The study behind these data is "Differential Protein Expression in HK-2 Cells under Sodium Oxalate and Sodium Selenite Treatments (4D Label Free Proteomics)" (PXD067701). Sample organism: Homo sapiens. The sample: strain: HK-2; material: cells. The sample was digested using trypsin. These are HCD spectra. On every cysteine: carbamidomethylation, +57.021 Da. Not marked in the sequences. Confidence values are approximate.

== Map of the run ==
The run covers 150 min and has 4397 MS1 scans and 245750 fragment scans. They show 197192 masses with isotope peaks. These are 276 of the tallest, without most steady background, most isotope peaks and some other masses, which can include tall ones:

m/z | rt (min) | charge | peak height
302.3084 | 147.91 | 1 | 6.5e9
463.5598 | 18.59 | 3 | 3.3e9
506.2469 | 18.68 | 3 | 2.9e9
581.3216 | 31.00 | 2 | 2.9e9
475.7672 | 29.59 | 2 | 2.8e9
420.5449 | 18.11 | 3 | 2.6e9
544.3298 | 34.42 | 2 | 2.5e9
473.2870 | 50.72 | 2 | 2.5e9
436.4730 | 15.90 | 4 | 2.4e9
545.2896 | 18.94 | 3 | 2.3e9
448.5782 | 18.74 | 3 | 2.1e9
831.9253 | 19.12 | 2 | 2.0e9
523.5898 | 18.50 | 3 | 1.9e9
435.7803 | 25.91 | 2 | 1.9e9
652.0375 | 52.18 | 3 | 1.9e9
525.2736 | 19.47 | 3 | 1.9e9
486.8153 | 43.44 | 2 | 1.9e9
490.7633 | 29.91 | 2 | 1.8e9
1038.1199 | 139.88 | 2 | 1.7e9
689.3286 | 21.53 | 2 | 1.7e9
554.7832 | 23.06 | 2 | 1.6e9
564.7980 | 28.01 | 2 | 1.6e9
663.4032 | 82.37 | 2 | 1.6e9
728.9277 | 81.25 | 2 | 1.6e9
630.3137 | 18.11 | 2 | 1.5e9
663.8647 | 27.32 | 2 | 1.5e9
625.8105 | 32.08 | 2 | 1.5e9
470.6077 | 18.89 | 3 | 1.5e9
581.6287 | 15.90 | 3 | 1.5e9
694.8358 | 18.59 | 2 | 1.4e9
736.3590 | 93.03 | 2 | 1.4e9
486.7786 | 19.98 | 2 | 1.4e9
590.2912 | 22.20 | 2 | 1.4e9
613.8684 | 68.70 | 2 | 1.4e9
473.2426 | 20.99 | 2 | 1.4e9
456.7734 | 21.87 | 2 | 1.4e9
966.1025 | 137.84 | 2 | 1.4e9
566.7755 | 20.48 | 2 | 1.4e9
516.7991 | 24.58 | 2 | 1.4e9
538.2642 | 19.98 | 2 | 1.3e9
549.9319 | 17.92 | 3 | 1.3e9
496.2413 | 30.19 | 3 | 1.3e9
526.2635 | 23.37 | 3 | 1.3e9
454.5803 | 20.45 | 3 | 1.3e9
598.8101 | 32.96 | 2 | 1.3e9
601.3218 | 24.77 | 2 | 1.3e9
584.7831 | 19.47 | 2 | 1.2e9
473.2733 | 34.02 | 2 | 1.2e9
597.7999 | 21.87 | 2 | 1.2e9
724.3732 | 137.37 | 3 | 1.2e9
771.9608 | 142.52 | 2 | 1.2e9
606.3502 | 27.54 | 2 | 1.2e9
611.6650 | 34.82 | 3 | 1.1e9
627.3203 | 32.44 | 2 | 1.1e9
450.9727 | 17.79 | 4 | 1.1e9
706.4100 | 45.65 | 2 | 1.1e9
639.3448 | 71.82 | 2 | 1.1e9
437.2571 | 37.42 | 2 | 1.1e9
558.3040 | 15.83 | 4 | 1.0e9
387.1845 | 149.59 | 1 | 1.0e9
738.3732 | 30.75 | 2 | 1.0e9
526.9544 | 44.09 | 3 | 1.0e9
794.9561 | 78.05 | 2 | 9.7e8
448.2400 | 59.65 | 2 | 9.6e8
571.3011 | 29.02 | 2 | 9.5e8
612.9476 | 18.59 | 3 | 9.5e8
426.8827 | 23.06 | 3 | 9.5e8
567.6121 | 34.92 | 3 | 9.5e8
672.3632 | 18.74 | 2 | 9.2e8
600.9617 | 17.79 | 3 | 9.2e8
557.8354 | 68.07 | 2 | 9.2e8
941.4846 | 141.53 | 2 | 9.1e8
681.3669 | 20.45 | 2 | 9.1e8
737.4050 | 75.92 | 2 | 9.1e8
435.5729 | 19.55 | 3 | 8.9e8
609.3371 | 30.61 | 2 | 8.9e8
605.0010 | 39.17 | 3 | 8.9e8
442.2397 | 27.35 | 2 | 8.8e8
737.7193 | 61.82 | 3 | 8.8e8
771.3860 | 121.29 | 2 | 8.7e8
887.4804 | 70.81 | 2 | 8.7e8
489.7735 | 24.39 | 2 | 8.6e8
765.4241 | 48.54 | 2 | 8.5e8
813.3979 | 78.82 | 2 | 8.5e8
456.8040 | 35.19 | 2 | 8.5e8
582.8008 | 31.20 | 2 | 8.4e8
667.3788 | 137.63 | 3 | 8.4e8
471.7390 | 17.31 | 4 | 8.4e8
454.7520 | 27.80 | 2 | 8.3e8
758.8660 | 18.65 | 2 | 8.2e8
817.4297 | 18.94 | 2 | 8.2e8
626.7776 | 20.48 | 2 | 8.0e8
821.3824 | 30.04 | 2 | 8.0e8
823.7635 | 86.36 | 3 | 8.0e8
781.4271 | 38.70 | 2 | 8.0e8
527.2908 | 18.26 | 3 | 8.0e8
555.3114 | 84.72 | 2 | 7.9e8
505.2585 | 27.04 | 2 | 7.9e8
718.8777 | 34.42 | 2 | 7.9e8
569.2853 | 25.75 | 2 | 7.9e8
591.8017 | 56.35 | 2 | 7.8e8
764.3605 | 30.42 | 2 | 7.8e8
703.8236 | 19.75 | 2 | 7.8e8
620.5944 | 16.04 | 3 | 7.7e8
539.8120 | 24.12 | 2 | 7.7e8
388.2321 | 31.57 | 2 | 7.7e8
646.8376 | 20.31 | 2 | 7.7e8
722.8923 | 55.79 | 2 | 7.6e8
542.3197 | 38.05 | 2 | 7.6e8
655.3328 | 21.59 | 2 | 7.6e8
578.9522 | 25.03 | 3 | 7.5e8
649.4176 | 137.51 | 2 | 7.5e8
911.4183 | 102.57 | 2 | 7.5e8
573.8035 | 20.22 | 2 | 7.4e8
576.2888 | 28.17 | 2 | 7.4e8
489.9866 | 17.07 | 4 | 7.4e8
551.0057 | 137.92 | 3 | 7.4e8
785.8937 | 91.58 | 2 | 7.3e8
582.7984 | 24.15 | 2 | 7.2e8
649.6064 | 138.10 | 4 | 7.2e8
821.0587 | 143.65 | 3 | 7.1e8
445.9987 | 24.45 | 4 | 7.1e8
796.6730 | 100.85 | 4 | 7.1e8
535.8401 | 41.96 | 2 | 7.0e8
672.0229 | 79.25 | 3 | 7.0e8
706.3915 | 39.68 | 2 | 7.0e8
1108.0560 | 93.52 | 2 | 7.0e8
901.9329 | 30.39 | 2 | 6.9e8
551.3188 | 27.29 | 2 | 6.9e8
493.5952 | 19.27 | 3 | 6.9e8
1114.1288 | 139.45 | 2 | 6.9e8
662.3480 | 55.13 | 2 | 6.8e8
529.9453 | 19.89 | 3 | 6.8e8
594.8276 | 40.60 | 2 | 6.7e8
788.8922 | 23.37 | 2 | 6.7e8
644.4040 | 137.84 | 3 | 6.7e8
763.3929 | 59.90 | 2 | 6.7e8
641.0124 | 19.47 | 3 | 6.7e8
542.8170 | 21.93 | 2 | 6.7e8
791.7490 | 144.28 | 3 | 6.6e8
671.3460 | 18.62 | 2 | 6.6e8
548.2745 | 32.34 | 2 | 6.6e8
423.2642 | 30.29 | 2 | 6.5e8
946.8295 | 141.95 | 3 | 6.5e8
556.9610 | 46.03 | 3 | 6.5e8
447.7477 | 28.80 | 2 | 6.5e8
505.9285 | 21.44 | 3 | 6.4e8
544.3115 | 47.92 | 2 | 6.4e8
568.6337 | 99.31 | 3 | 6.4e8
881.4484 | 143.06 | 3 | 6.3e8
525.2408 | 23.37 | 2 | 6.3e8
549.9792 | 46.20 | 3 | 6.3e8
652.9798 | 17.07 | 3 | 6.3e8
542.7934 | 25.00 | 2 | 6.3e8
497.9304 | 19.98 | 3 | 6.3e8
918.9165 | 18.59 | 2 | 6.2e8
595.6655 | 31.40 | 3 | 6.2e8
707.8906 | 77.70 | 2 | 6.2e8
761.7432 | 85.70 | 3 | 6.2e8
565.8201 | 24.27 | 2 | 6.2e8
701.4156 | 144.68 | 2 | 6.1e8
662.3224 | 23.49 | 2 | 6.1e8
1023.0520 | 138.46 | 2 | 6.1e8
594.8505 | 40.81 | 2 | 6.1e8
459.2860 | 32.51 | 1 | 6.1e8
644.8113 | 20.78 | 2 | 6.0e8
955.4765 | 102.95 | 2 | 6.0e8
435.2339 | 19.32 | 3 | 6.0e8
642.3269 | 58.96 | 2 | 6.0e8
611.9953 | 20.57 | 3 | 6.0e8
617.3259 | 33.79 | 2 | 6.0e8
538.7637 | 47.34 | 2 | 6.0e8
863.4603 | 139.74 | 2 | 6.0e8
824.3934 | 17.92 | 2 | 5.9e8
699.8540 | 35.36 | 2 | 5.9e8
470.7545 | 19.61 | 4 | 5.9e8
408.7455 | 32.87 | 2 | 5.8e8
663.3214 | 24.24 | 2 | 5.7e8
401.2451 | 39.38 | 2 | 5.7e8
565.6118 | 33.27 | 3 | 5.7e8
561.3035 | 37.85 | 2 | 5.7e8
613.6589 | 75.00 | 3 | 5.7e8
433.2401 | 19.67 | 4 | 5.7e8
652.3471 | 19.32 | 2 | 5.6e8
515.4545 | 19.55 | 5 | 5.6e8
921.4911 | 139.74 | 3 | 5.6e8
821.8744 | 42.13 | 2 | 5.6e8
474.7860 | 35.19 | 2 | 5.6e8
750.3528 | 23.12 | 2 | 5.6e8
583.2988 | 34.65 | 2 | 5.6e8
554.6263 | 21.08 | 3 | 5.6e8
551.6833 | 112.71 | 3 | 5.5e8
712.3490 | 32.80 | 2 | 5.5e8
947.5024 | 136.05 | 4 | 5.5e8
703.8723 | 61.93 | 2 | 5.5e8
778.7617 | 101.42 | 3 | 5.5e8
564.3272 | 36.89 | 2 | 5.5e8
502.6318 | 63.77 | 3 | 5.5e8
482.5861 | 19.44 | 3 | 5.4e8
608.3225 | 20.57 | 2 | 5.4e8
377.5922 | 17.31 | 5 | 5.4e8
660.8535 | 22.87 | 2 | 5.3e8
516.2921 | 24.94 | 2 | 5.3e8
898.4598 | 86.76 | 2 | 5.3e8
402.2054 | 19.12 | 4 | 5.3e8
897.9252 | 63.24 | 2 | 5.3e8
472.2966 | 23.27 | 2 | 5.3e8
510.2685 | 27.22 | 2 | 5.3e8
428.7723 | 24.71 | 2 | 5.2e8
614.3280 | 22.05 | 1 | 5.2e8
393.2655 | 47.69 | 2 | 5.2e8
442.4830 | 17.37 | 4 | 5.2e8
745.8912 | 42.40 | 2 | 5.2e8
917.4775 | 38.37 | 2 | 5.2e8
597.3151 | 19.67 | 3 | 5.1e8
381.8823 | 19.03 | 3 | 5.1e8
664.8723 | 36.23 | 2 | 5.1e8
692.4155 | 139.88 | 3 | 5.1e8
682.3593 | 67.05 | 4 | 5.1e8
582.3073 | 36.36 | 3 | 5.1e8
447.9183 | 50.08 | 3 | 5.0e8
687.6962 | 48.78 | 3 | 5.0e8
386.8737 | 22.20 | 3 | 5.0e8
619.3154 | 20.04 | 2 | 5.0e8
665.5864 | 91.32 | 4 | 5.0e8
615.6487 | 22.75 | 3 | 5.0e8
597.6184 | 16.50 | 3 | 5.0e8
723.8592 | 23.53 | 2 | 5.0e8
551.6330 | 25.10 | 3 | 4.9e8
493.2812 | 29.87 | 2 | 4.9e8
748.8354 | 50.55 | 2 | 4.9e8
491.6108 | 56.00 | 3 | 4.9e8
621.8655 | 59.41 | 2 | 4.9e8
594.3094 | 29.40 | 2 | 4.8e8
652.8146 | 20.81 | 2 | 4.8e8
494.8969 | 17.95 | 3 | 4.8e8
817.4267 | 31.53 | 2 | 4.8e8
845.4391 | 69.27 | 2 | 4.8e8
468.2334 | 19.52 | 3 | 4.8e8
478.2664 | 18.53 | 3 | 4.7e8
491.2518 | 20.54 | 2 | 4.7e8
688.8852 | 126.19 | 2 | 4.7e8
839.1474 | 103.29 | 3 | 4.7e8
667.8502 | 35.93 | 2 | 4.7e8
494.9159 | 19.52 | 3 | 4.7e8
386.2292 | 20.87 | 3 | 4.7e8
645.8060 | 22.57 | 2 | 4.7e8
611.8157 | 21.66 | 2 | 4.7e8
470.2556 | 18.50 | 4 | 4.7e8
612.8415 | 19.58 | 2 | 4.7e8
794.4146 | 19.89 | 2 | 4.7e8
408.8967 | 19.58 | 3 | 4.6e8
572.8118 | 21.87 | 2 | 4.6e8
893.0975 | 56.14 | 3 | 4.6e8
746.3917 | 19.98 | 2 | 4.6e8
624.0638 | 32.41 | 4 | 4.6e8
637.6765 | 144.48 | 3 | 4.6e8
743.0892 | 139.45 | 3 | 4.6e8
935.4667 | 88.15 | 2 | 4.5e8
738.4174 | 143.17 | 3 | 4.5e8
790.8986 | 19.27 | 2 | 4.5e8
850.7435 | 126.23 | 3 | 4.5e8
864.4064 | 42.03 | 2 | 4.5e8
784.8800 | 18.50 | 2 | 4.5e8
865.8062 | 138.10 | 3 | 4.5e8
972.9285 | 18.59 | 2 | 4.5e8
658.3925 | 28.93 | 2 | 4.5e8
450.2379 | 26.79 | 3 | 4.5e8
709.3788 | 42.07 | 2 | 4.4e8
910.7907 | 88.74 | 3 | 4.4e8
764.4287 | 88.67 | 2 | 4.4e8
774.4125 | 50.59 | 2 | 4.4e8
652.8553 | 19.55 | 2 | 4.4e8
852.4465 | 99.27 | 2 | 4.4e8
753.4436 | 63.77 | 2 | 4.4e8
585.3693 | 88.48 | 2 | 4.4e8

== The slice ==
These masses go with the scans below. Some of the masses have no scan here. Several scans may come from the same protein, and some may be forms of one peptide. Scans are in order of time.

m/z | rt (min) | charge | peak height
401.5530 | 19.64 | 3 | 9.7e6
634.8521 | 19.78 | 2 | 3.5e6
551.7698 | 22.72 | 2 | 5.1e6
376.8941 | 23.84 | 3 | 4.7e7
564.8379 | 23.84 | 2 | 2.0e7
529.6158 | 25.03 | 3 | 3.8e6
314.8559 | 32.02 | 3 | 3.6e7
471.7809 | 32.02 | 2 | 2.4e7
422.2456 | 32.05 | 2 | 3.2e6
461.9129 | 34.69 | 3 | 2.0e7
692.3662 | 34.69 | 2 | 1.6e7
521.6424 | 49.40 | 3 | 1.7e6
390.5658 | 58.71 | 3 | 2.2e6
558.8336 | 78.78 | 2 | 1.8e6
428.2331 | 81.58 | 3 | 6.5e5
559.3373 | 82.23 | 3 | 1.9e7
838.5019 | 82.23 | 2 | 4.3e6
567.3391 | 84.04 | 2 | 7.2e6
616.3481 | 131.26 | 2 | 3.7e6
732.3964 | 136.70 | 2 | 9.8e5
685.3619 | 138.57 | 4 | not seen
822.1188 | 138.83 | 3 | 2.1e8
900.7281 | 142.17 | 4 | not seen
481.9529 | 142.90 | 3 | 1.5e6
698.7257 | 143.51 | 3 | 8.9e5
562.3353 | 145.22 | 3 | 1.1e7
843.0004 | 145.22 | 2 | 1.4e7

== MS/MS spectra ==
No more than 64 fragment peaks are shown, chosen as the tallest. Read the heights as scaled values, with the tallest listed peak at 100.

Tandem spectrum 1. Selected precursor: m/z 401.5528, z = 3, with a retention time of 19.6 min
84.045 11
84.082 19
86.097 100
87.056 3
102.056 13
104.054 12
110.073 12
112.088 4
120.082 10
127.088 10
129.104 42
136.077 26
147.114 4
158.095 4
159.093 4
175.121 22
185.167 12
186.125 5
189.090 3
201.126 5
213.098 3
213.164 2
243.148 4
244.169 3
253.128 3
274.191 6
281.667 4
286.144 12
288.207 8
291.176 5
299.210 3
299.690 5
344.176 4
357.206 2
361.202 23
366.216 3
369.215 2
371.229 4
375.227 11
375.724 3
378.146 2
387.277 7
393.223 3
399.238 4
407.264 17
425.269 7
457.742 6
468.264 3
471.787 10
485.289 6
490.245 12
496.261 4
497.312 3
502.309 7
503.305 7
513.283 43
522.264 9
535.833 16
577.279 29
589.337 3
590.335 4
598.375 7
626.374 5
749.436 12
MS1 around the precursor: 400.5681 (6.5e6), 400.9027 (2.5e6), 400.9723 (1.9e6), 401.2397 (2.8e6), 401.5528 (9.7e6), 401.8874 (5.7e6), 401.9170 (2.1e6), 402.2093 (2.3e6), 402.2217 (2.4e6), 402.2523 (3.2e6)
Interpreted peaks:
175.121  y1
361.202  y2
490.245  y3
577.279  y4
399.238  b3
513.283  b4
626.374  b5
357.206  b6²⁺
158.095  y1-NH3
344.176  y2-NH3
127.088  b2-NH3²⁺
496.261  b4-NH3
485.289  a4
598.375  a5
201.126  internal IS
84.045  Imm-E-H2O
86.097  Imm-L/I
87.056  Imm-N
102.056  Imm-E
112.088  Imm-R-NH3
159.093  Imm-W
Best match: IRENISEWR
Reliability: 99%

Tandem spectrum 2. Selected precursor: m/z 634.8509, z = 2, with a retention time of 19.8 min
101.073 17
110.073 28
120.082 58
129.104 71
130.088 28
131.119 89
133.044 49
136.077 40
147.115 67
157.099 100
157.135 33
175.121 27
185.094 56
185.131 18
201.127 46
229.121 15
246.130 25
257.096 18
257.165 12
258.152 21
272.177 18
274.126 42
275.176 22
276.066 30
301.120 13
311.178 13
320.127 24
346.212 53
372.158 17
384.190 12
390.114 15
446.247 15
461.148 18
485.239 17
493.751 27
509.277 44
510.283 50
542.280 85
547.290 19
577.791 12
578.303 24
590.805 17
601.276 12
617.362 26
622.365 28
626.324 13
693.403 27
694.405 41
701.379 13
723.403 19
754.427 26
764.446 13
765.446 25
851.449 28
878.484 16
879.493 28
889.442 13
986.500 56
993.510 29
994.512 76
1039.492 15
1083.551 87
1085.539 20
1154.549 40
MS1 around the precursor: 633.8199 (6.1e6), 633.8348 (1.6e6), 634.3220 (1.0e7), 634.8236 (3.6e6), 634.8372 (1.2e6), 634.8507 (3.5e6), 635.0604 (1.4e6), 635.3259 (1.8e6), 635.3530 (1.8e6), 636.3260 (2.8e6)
Interpreted peaks:
147.115  y1
617.362  y6
754.427  y7
578.303  y11²⁺
185.131  b2
129.104  y1-H2O
130.088  y1-NH3
157.135  a2
626.324  p-NH3²⁺
110.073  Imm-H
133.044  Imm-C(cam)
Best match: LAGCIHGLSNVK
Reliability: 80%

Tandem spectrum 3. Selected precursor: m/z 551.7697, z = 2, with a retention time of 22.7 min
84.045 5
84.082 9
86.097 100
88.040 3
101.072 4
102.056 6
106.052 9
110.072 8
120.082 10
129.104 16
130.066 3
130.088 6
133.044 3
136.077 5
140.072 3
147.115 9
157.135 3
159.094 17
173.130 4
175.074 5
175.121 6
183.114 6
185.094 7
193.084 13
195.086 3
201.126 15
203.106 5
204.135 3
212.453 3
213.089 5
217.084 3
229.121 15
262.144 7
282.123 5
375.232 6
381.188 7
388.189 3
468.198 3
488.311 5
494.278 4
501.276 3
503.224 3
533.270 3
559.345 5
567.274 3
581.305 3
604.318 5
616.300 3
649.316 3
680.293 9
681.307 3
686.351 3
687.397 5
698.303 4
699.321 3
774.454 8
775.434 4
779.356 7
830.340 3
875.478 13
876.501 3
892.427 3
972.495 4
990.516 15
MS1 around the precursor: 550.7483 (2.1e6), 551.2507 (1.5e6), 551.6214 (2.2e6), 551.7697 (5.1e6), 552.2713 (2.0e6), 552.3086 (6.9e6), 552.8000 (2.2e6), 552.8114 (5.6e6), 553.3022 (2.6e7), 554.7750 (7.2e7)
Interpreted peaks:
106.052  y1
193.084  y2
686.351  y7
698.303  b6
88.040  y1-H2O
175.074  y2-H2O
581.305  y6-H2O
213.089  b2-H2O
779.356  b7-H2O
892.427  b8-H2O
102.056  a1
203.106  a2
195.086  internal GH
381.188  internal SGHV
468.198  internal WSGH
84.045  Imm-E-H2O
86.097  Imm-L/I
110.072  Imm-H
159.094  Imm-W
Best match: ETWSGHVISS
Reliability: 50%

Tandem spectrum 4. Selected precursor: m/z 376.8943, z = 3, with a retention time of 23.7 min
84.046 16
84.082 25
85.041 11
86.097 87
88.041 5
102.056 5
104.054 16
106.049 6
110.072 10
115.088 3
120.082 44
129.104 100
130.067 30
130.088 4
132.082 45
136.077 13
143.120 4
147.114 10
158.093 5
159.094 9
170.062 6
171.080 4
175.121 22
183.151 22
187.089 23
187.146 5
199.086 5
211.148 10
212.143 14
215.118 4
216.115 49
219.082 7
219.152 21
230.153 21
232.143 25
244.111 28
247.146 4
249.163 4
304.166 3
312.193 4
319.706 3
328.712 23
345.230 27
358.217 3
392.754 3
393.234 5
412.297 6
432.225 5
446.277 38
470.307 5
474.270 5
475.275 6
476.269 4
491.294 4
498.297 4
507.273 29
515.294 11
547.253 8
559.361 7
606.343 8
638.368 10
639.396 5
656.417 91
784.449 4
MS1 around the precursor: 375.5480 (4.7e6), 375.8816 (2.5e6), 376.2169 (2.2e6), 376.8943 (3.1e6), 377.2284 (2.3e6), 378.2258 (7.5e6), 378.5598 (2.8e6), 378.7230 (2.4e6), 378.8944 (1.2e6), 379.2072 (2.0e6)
Interpreted peaks:
175.121  y1
232.143  y2
345.230  y3
446.277  y4
559.361  y5
656.417  y6
328.712  y6²⁺
244.111  b2
784.449  b7
158.093  y1-NH3
215.118  y2-NH3
639.396  y6-NH3
319.706  y6-H2O²⁺
216.115  a2
183.151  internal PI-CO
211.148  internal PI
212.143  internal TK-H2O
230.153  internal TK
312.193  internal PIT
84.082  Imm-K-NH3
86.097  Imm-L/I
159.094  Imm-W
Best match: GWTKPITIGR
Reliability: 99%

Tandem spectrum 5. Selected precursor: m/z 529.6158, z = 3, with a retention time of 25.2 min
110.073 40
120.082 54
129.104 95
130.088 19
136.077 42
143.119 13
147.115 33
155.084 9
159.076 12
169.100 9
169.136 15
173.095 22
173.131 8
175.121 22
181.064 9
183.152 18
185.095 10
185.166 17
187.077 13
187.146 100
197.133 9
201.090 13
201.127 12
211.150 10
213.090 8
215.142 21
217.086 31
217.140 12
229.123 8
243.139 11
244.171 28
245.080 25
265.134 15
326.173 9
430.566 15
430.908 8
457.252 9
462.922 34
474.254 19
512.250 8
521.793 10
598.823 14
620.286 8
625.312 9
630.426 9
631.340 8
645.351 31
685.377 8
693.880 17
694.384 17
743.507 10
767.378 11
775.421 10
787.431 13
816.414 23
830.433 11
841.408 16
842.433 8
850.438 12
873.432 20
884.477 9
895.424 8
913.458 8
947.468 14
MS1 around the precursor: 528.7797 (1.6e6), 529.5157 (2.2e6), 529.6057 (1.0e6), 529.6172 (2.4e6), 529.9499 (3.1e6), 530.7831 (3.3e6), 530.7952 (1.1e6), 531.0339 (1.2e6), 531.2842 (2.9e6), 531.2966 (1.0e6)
Interpreted peaks:
175.121  y1
265.134  y4²⁺
767.378  y6
895.424  y7
645.351  y11²⁺
430.566  y11³⁺
693.880  y12²⁺
462.922  y12³⁺
201.090  b2
173.095  a2
110.073  Imm-H
694.384  y12²⁺+i
Best match: AEPPALLQTHPPCR
Reliability: 65%

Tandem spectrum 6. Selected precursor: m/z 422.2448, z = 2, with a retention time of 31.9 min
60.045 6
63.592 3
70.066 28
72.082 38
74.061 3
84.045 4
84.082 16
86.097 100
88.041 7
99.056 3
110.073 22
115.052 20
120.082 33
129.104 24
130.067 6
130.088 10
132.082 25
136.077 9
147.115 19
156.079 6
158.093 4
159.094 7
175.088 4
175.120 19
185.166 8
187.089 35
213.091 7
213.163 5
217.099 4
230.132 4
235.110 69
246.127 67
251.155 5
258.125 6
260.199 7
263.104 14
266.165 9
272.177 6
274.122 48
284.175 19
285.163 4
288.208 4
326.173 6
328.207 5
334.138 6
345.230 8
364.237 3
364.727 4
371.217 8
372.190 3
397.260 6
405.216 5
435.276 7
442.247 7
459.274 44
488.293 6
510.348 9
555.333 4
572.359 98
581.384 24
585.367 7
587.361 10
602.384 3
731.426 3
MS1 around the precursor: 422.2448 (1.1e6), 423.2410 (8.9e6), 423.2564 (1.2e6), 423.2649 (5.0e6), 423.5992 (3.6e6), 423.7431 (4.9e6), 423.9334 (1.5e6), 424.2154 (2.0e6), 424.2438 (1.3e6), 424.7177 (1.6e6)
Interpreted peaks:
147.115  y1
284.175  y2
397.260  y3
510.348  y4
581.384  y5
364.727  y6²⁺
263.104  b2
334.138  b3
129.104  y1-H2O
130.088  y1-NH3
266.165  y2-H2O
88.041  a1
235.110  a2
364.237  internal LIH
435.276  internal ALIH
84.082  Imm-K-NH3
86.097  Imm-L/I
110.073  Imm-H
120.082  Imm-F
Best match: DFALIHK
Reliability: 95%

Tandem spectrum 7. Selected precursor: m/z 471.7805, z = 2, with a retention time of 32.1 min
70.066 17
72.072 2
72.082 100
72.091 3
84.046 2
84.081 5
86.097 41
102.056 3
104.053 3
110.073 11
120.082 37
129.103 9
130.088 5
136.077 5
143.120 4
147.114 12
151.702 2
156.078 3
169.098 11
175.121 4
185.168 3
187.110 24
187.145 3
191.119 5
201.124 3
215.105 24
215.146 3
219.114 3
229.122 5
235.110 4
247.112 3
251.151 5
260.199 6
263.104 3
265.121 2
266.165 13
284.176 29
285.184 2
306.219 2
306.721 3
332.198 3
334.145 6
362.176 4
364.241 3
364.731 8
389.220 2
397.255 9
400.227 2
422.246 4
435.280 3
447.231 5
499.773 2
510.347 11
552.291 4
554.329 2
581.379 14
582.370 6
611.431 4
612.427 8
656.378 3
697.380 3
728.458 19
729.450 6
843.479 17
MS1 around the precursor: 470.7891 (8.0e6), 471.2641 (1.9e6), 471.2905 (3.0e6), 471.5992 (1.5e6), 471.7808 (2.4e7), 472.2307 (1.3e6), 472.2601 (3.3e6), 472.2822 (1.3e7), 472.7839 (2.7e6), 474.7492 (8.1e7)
Against scan 6, this peptide measures about 99.07 Da heavier. The two peak together, so the shorter may have broken off the longer in the ion source. Recurring here: scan 6's y1, y2, y3, y4, y5 and y6²⁺. Shifted by that mass: that scan's b2 to 362.176 (b3 here).
Interpreted peaks:
147.114  y1
284.176  y2
397.255  y3
510.347  y4
581.379  y5
728.458  y6
364.731  y6²⁺
843.479  y7
422.246  y7²⁺
215.105  b2
362.176  b3
129.103  y1-H2O
130.088  y1-NH3
266.165  y2-H2O
187.110  a2
191.119  internal FA-CO
219.114  internal FA
235.110  internal DF-CO
251.151  internal IH
263.104  internal DF
334.145  internal DFA
364.241  internal LIH
435.280  internal ALIH
447.231  internal DFAL
72.082  Imm-V
84.081  Imm-K-NH3
86.097  Imm-L/I
110.073  Imm-H
120.082  Imm-F
Best match: VDFALIHK
Reliability: 99%

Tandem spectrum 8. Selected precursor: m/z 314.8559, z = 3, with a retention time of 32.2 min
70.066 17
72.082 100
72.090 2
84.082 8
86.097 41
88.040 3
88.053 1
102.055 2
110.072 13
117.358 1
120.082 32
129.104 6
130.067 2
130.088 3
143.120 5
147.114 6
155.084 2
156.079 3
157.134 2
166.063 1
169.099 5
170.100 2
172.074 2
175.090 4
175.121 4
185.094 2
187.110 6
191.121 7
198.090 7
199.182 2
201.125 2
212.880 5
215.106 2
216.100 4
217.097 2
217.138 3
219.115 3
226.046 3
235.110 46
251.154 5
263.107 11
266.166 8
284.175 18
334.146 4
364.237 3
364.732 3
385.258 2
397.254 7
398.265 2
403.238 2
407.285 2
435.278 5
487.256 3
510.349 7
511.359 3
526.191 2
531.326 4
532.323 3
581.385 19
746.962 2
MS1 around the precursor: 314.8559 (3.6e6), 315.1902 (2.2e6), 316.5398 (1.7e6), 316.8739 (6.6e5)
Same neutral mass as scan 7, in a different charge state and at about the same time. Recurring here: that scan's b2, y1, y2, y3, y4, y5 and y6²⁺.
Interpreted peaks:
147.114  y1
284.175  y2
397.254  y3
510.349  y4
581.385  y5
364.732  y6²⁺
215.106  b2
129.104  y1-H2O
130.088  y1-NH3
266.166  y2-H2O
187.110  a2
191.121  internal FA-CO
219.115  internal FA
235.110  internal DF-CO
251.154  internal IH
263.107  internal DF
334.146  internal DFA
364.237  internal LIH
435.278  internal ALIH
72.082  Imm-V
84.082  Imm-K-NH3
86.097  Imm-L/I
88.040  Imm-D
110.072  Imm-H
120.082  Imm-F
Best match: VDFALIHK
Reliability: 99%

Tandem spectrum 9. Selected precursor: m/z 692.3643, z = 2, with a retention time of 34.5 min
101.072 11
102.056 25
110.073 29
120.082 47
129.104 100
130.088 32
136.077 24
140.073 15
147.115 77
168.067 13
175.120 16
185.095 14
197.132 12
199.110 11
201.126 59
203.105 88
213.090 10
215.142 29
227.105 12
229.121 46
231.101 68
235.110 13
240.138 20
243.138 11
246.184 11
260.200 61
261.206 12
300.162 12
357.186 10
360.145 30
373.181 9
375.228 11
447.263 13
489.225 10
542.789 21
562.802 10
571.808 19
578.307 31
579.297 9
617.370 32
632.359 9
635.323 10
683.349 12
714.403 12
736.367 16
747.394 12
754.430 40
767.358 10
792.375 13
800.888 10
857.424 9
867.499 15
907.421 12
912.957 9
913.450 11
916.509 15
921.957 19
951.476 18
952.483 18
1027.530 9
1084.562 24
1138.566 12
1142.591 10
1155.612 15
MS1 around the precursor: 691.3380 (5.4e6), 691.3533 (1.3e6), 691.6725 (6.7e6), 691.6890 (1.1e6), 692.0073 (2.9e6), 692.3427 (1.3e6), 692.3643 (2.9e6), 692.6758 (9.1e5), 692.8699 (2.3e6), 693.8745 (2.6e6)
Interpreted peaks:
147.115  y1
246.184  y2
447.263  y4
617.370  y6
754.430  y7
1084.562  y10
542.789  y10²⁺
1155.612  y11
578.307  y11²⁺
229.121  b2
300.162  b3
767.358  b7
129.104  y1-H2O
130.088  y1-NH3
201.126  a2
110.073  Imm-H
Best match: DLAGCIHGLSNVK
Reliability: 99%

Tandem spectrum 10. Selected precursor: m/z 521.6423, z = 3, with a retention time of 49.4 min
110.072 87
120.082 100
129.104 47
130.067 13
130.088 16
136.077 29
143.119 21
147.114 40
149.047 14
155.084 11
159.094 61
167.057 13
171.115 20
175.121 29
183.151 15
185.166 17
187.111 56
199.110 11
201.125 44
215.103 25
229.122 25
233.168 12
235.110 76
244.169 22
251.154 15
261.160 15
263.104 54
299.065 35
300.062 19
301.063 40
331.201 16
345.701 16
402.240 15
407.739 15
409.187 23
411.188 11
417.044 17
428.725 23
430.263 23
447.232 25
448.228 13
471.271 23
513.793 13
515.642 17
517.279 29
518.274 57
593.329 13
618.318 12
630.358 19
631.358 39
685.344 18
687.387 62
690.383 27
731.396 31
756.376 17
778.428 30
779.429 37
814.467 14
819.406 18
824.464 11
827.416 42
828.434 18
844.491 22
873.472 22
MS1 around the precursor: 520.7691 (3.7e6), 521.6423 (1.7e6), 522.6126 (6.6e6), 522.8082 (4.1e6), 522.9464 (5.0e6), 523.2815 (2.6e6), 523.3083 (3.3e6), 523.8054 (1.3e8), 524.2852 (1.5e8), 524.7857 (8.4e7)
Interpreted peaks:
147.114  y1
402.240  y4
824.464  y8
129.104  y1-H2O
130.088  y1-NH3
411.188  b4-NH3
110.072  Imm-H
Best match: QAVEVVITHLAPGTK
Reliability: 40%

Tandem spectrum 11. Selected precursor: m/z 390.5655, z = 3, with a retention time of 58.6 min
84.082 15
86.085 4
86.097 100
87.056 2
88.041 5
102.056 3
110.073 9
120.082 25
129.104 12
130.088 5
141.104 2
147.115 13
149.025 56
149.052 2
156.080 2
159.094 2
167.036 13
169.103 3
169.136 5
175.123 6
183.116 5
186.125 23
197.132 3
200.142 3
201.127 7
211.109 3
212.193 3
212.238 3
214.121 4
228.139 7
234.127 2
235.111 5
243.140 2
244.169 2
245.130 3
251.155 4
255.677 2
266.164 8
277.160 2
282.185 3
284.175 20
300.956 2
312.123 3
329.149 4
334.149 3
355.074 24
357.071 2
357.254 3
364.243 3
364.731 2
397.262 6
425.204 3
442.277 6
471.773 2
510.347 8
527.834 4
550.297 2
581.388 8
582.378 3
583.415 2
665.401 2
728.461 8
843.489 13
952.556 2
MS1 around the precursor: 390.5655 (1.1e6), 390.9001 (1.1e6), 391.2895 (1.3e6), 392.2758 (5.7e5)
Against scan 7, the neutral mass is about 227.13 Da heavier. Shared peaks include scan 7's y1, y2, y3, y4, y5, y6, y6²⁺ and y7.
Interpreted peaks:
147.115  y1
284.175  y2
397.262  y3
510.347  y4
255.677  y4²⁺
581.388  y5
728.461  y6
364.731  y6²⁺
843.489  y7
471.773  y8²⁺
228.139  b2
129.104  y1-H2O
130.088  y1-NH3
266.164  y2-H2O
211.109  b2-NH3
425.204  b4-NH3
200.142  a2
186.125  internal NV-CO
214.121  internal NV
251.155  internal IH
329.149  internal NVD
364.243  internal LIH
84.082  Imm-K-NH3
86.097  Imm-L/I
87.056  Imm-N
88.041  Imm-D
110.073  Imm-H
120.082  Imm-F
Best match: LNVDFALIHK
Reliability: 99%

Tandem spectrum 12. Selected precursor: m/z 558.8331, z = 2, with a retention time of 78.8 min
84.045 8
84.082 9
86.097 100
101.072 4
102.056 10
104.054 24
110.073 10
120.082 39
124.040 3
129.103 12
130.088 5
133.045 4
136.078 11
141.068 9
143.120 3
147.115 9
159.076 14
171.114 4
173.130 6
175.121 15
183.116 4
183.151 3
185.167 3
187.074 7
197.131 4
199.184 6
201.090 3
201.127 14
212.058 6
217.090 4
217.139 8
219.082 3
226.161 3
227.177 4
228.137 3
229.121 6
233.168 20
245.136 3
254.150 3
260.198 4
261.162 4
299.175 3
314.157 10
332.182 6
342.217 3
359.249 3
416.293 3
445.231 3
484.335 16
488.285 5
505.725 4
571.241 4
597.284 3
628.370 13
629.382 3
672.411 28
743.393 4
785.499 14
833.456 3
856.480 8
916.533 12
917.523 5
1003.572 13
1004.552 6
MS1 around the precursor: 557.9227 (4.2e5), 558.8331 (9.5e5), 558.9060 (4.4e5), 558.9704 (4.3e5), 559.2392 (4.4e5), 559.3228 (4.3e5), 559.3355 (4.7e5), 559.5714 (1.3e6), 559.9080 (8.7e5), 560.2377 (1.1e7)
Interpreted peaks:
175.121  y1
359.249  y3
488.285  y4
672.411  y6
785.499  y7
916.533  y8
1003.572  y9
201.127  b2
629.382  b6
342.217  y3-NH3
183.116  b2-H2O
314.157  b3-H2O
173.130  a2
199.184  internal IL-CO
201.090  internal AE
217.139  internal MI-CO
219.082  internal SM
227.177  internal IL
245.136  internal MI
84.045  Imm-E-H2O
86.097  Imm-L/I
102.056  Imm-E
104.054  Imm-M
Best match: ISMILAEAIR
Reliability: 99%

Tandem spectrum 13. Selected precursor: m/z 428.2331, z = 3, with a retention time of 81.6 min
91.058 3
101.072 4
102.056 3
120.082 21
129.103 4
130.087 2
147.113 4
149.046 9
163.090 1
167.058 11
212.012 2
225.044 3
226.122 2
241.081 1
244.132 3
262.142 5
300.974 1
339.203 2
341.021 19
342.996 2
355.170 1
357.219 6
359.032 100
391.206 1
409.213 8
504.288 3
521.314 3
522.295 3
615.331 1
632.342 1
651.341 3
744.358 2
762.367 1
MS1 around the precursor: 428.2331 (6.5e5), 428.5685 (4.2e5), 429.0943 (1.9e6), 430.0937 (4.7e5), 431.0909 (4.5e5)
Interpreted peaks:
147.113  y1
262.142  y2
409.213  y3
522.295  y4
651.341  y5
244.132  b2
357.219  b3
504.288  b4
632.342  b5
129.103  y1-H2O
130.087  y1-NH3
391.206  y3-H2O
762.367  y6-NH3
226.122  b2-H2O
339.203  b3-H2O
744.358  b6-NH3
101.072  Imm-Q
102.056  Imm-E
120.082  Imm-F
Best match: KDIFQEIFDK
Reliability: 99%

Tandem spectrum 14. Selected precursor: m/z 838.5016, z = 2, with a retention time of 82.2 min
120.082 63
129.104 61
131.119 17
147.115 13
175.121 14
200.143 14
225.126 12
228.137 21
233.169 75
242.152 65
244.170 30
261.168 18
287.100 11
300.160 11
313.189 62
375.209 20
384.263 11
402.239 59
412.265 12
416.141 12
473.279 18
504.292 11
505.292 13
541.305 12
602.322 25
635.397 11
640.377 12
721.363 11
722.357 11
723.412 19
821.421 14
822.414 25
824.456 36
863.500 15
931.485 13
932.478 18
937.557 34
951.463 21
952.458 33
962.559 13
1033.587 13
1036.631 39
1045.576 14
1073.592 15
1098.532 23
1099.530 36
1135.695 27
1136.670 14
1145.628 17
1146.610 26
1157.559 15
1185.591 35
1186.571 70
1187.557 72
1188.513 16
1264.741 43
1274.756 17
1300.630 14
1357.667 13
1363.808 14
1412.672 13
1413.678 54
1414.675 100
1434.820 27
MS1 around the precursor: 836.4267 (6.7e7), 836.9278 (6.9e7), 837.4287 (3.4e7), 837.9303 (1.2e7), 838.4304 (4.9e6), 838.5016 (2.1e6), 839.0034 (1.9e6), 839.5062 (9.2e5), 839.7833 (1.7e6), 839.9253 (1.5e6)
Interpreted peaks:
147.115  y1
402.239  y4
473.279  y5
723.412  y7
824.456  y8
937.557  y9
1036.631  y10
1135.695  y11
1264.741  y12
1363.808  y13
1434.820  y14
242.152  b2
313.189  b3
412.265  b4
541.305  b5
640.377  b6
1274.756  b12
129.104  y1-H2O
225.126  b2-NH3
1073.592  b10-NH3
384.263  a4
300.160  internal AVE
Best match: LQAVEVVITHLAPGTK
Reliability: 99%

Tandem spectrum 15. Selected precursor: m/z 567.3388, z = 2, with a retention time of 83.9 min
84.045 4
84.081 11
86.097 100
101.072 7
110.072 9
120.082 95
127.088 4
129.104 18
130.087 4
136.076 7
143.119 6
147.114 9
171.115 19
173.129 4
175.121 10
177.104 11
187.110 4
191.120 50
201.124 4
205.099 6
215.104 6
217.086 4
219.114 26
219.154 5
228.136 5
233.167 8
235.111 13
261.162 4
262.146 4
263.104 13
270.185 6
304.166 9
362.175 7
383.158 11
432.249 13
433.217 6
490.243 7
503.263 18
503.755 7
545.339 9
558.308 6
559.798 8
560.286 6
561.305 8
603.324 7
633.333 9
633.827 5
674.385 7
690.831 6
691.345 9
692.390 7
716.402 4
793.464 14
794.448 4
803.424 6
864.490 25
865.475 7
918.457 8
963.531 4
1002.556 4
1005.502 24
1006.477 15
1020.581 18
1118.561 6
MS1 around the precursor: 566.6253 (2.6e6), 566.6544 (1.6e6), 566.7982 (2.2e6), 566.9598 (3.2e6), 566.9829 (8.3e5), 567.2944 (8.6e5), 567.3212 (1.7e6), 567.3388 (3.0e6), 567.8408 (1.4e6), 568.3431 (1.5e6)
Interpreted peaks:
147.114  y1
262.146  y2
432.249  y4
545.339  y5
793.464  y7
864.490  y8
1020.581  y10
171.115  b2
270.185  b3
129.104  y1-H2O
130.087  y1-NH3
674.385  y6-H2O
1002.556  y10-H2O
143.119  a2
228.136  internal GVA
233.167  internal FI-CO
261.162  internal FI
84.081  Imm-K-NH3
86.097  Imm-L/I
120.082  Imm-F
Best match: IGVATFIGLDK
Reliability: 99%

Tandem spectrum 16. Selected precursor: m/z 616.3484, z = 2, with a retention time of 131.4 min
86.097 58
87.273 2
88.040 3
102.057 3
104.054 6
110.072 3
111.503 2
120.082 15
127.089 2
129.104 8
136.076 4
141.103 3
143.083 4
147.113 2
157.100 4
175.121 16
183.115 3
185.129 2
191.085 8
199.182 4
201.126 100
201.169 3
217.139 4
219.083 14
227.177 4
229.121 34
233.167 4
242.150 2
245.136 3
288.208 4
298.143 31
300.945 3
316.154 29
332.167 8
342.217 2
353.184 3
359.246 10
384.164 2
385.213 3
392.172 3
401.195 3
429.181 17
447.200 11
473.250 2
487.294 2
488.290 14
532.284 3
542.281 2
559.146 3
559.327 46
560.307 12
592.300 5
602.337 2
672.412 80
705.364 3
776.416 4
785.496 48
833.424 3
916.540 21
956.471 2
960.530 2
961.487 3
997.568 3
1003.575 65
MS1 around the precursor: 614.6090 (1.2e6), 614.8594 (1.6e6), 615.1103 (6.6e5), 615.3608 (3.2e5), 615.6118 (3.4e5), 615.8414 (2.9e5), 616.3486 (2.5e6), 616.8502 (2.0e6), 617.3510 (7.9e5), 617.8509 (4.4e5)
Relative to scan 12, the neutral mass is about 115.03 Da heavier. Recurring here: scan 12's y1, y3, y4, y6, y7, y8 and y9. Moved by the same mass: scan 12's b2 to 316.154 (b3 here).
Interpreted peaks:
175.121  y1
288.208  y2
359.246  y3
488.290  y4
559.327  y5
672.412  y6
785.496  y7
916.540  y8
1003.575  y9
229.121  b2
316.154  b3
447.200  b4
342.217  y3-NH3
298.143  b3-H2O
429.181  b4-H2O
88.040  a1
201.126  a2
185.129  internal LA
199.182  internal IL-CO
217.139  internal MI-CO
219.083  internal SM
227.177  internal IL
245.136  internal MI
332.167  internal ISM
385.213  internal LAEA
86.097  Imm-L/I
102.057  Imm-E
104.054  Imm-M
Best match: DISMILAEAIR
Reliability: 99%

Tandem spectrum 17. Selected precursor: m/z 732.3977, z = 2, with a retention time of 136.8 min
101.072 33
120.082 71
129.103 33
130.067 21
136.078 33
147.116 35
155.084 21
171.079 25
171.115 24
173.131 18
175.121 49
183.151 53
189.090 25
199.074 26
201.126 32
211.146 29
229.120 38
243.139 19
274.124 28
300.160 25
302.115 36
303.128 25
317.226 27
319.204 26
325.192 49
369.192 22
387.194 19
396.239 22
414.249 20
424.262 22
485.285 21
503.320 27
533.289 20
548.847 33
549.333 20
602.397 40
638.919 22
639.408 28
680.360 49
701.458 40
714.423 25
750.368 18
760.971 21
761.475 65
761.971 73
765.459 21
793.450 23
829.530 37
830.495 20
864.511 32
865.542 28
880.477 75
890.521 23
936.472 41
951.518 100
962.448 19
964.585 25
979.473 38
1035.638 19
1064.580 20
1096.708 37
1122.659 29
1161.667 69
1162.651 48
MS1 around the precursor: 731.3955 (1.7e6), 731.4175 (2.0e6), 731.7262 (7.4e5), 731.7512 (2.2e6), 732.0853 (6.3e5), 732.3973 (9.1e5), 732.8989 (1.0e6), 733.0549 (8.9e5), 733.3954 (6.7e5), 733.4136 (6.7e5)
Interpreted peaks:
175.121  y1
533.289  y4
680.360  y5
793.450  y6
880.477  y7
951.518  y8
1161.667  y10
189.090  b2
171.079  b2-H2O
325.192  internal NPI
120.082  Imm-F
Best match: STNPIASIFAWTR
Reliability: 99%

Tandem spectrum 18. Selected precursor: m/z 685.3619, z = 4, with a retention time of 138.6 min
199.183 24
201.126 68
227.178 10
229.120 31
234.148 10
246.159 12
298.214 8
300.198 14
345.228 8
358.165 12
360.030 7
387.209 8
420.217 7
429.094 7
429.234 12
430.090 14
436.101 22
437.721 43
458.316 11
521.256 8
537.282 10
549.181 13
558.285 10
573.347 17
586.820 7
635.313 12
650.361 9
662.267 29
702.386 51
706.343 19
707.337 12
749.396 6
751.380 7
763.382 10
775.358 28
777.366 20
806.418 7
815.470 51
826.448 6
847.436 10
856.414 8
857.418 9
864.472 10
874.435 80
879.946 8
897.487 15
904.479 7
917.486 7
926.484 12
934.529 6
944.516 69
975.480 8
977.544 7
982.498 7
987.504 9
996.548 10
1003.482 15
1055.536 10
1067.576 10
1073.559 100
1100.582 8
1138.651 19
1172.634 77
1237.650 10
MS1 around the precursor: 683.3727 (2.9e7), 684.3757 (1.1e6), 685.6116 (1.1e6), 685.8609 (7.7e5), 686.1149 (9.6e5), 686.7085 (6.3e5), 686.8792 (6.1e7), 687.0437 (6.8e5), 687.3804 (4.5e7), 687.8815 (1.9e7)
Interpreted peaks:
234.148  y2
420.217  y4
521.256  y5
635.313  y6
706.343  y7
777.366  y8
874.435  y9
437.721  y9²⁺
987.504  y10
1100.582  y11
1237.650  y12
227.178  b2
387.209  b3
662.267  b5
775.358  b6
1003.482  b8
751.380  b12²⁺
856.414  y9-H2O
857.418  y9-NH3
917.486  y17-NH3²⁺
199.183  a2
436.101  internal CCD
537.282  internal LDK(+43.01)H
549.181  internal ICCD
Best match: LICCDILDVLDK(+43.01)HLIPAANTGESK
Reliability: 75%

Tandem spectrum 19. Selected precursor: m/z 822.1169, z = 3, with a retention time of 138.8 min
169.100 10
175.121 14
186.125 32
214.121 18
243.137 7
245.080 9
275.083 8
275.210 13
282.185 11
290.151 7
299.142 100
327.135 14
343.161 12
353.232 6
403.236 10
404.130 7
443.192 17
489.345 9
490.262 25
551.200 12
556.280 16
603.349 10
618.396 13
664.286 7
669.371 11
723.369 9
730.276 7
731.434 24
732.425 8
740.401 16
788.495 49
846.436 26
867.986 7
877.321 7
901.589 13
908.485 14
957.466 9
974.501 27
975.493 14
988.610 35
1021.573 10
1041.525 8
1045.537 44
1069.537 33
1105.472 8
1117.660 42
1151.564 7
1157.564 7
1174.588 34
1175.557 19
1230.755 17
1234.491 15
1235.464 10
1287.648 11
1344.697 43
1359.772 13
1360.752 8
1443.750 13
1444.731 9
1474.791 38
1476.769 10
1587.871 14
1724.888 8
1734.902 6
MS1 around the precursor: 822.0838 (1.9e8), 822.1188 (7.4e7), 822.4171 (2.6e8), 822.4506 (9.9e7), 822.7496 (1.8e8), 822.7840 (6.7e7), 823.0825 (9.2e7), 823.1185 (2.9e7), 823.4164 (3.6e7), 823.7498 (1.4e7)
Interpreted peaks: nothing assigned
Best match: no confident match

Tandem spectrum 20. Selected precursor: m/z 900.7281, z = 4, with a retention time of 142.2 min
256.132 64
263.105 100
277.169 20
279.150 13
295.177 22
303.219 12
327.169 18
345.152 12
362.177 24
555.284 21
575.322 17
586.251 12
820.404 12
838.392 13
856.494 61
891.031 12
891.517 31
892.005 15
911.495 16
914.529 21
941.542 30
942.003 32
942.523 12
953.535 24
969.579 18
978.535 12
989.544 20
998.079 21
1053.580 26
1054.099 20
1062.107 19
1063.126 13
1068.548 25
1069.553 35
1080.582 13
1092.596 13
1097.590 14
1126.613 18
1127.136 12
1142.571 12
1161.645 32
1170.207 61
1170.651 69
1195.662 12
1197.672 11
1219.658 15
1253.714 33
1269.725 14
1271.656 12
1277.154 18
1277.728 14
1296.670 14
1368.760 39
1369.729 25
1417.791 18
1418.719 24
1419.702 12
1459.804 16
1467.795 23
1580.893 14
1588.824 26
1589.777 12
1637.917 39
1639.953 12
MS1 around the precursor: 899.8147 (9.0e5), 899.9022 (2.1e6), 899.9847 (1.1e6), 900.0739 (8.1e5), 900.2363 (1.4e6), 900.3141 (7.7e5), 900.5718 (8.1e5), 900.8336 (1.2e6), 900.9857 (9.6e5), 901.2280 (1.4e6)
Interpreted peaks:
303.219  y2
978.535  y8
953.535  y16²⁺
1053.580  y18²⁺
1467.795  y28²⁺
1588.824  y31²⁺
256.132  b3
327.169  b4
1080.582  y19-NH3²⁺
Best match: (+42.01)-AAAAPNAGGSAPETAGSAEAPLQYSLLLQYLVGDKR
Reliability: 60%

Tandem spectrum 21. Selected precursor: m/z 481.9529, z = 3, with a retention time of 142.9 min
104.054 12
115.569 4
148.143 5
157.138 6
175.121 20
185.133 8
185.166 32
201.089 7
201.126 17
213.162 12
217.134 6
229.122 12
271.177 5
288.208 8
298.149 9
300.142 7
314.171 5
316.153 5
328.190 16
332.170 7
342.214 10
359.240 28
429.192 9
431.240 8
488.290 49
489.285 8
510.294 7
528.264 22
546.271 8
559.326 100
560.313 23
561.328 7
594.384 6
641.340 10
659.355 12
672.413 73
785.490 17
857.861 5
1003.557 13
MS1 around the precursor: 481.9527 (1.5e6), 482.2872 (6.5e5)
Relative to scan 16, this peptide measures about 212.15 Da heavier. Shared peaks include scan 16's y1, y2, y3, y4, y5, y6, y7 and y9. Moved by the same mass: scan 16's b4 to 659.355 (b6 here).
Interpreted peaks:
175.121  y1
288.208  y2
359.240  y3
488.290  y4
559.326  y5
672.413  y6
785.490  y7
1003.557  y9
213.162  b2
328.190  b3
659.355  b6
271.177  y2-NH3
342.214  y3-NH3
510.294  b5-H2O
641.340  b6-H2O
185.166  a2
201.089  internal AE
201.126  internal IS
229.122  internal ID
316.153  internal DIS
332.170  internal ISM
104.054  Imm-M
Best match: VIDISMILAEAIR
Reliability: 99%

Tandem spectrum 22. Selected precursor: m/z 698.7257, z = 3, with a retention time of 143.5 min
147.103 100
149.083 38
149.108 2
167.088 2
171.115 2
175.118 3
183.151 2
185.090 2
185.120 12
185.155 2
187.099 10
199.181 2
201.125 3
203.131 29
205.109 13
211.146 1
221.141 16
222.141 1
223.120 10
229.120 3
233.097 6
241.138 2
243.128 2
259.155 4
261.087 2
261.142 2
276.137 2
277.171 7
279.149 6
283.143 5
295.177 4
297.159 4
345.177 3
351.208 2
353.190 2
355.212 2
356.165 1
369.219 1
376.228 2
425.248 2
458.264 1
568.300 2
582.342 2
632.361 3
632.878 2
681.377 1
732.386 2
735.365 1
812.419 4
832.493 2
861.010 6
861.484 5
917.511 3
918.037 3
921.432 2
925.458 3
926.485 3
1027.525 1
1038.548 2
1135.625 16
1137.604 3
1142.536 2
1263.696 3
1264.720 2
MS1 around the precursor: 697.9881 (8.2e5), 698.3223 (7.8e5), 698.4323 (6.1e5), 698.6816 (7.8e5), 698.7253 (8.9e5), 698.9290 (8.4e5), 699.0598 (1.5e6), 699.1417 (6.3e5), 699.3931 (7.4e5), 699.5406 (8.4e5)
Interpreted peaks:
175.118  y1
582.342  y4
925.458  y7
1038.548  y8
1135.625  y9
568.300  y9²⁺
1263.696  y10
632.361  y10²⁺
917.511  y16²⁺
261.087  b2
356.165  b3-H2O
1264.720  b12-H2O
632.878  b12-H2O²⁺
233.097  a2
Best match: EMLGSSLIKPLLDDFLFR
Reliability: 90%

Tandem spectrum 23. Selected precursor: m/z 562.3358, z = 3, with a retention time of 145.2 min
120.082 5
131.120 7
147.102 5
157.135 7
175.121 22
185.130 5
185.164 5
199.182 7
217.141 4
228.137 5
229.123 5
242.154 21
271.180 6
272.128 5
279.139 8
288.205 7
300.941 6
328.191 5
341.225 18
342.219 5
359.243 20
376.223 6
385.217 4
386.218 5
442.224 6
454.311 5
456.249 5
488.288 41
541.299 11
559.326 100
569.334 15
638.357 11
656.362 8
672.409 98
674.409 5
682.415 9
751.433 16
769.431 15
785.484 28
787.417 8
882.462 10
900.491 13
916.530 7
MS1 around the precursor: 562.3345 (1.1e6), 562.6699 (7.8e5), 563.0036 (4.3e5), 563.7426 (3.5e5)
Relative to scan 21, the neutral mass is about 241.15 Da heavier. Recurring here: that scan's y1, y2, y3, y4, y5, y6 and y7. Shifted by that mass: scan 21's b2 to 454.311 (b4 here), b3 to 569.334 (b5 here), b6 to 900.491 (b8 here).
Interpreted peaks:
175.121  y1
288.205  y2
359.243  y3
488.288  y4
559.326  y5
672.409  y6
785.484  y7
916.530  y8
242.154  b2
341.225  b3
454.311  b4
569.334  b5
682.415  b6
900.491  b8
271.180  y2-NH3
342.219  y3-NH3
328.191  y6-NH3²⁺
751.433  b7-H2O
157.135  internal LA-CO
185.130  internal LA
228.137  internal QV
272.128  internal AEA
456.249  internal QVID
Best match: IQVIDISMILAEAIR
Reliability: 99%

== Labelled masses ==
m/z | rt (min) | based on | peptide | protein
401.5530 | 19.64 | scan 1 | IRENISEWR | PRPS1
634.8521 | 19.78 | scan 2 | LAGCIHGLSNVK (uncertain) | IDH2, if the peptide is right
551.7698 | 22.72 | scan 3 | ETWSGHVISS (only a guess) | CARHSP1, if the peptide is right
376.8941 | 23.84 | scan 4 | GWTKPITIGR | IDH2
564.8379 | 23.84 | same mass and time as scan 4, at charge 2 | GWTKPITIGR | IDH2
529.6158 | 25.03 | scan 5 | AEPPALLQTHPPCR (uncertain) | AKAP1, if the peptide is right
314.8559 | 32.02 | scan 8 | VDFALIHK | PRPS1 (or a close relative)
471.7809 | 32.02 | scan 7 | VDFALIHK | PRPS1 (or a close relative)
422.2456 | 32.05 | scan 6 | DFALIHK | PRPS1 (or a close relative)
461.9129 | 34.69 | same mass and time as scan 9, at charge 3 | DLAGCIHGLSNVK | IDH2
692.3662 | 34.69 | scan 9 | DLAGCIHGLSNVK | IDH2
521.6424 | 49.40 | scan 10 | QAVEVVITHLAPGTK (only a guess) | CARHSP1, if the peptide is right
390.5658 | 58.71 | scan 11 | LNVDFALIHK | PRPS1 (or a close relative)
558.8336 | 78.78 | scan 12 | ISMILAEAIR | PRPS1 (or a close relative)
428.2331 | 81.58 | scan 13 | KDIFQEIFDK | IDH2
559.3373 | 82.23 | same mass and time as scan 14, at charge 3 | LQAVEVVITHLAPGTK | CARHSP1
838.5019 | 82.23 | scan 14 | LQAVEVVITHLAPGTK | CARHSP1
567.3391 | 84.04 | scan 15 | IGVATFIGLDK | SMC4
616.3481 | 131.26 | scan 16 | DISMILAEAIR | PRPS1 (or a close relative)
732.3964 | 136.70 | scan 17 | STNPIASIFAWTR | IDH2 (or a close relative)
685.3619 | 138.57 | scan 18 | LICCDILDVLDK(+43.01)HLIPAANTGESK (uncertain) | YWHAE, if the peptide is right
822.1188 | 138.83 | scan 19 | unknown | -
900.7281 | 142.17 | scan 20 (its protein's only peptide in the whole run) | (+42.01)-AAAAPNAGGSAPETAGSAEAPLQYSLLLQYLVGDKR (uncertain) | TIMM22, if the peptide is right (rests on one peptide)
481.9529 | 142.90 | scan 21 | VIDISMILAEAIR | PRPS1 (or a close relative)
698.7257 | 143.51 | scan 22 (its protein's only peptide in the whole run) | EMLGSSLIKPLLDDFLFR | USP24 (rests on one peptide)
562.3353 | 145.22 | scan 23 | IQVIDISMILAEAIR | PRPS1 (or a close relative)
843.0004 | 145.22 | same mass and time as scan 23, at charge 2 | IQVIDISMILAEAIR | PRPS1 (or a close relative)

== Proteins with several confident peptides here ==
- Scans 1, 6, 7, 8, 11, 12, 16, 21 and 23: 8 peptides of Ribose-phosphate pyrophosphokinase 1 (PRPS1, P60891). These scans cover residues 155-163, 185-194 and 287-301 of its 318 residues. 7 of the peptides could also come from a close relative.
- Scans 4, 9, 13 and 17: 4 peptides of Isocitrate dehydrogenase [NADP], mitochondrial (IDH2, P48735). These scans cover residues 163-172, 263-272, 365-377 and 414-426 of its 452 residues. 1 of the peptides could also come from a close relative. Scan 2 may belong here too.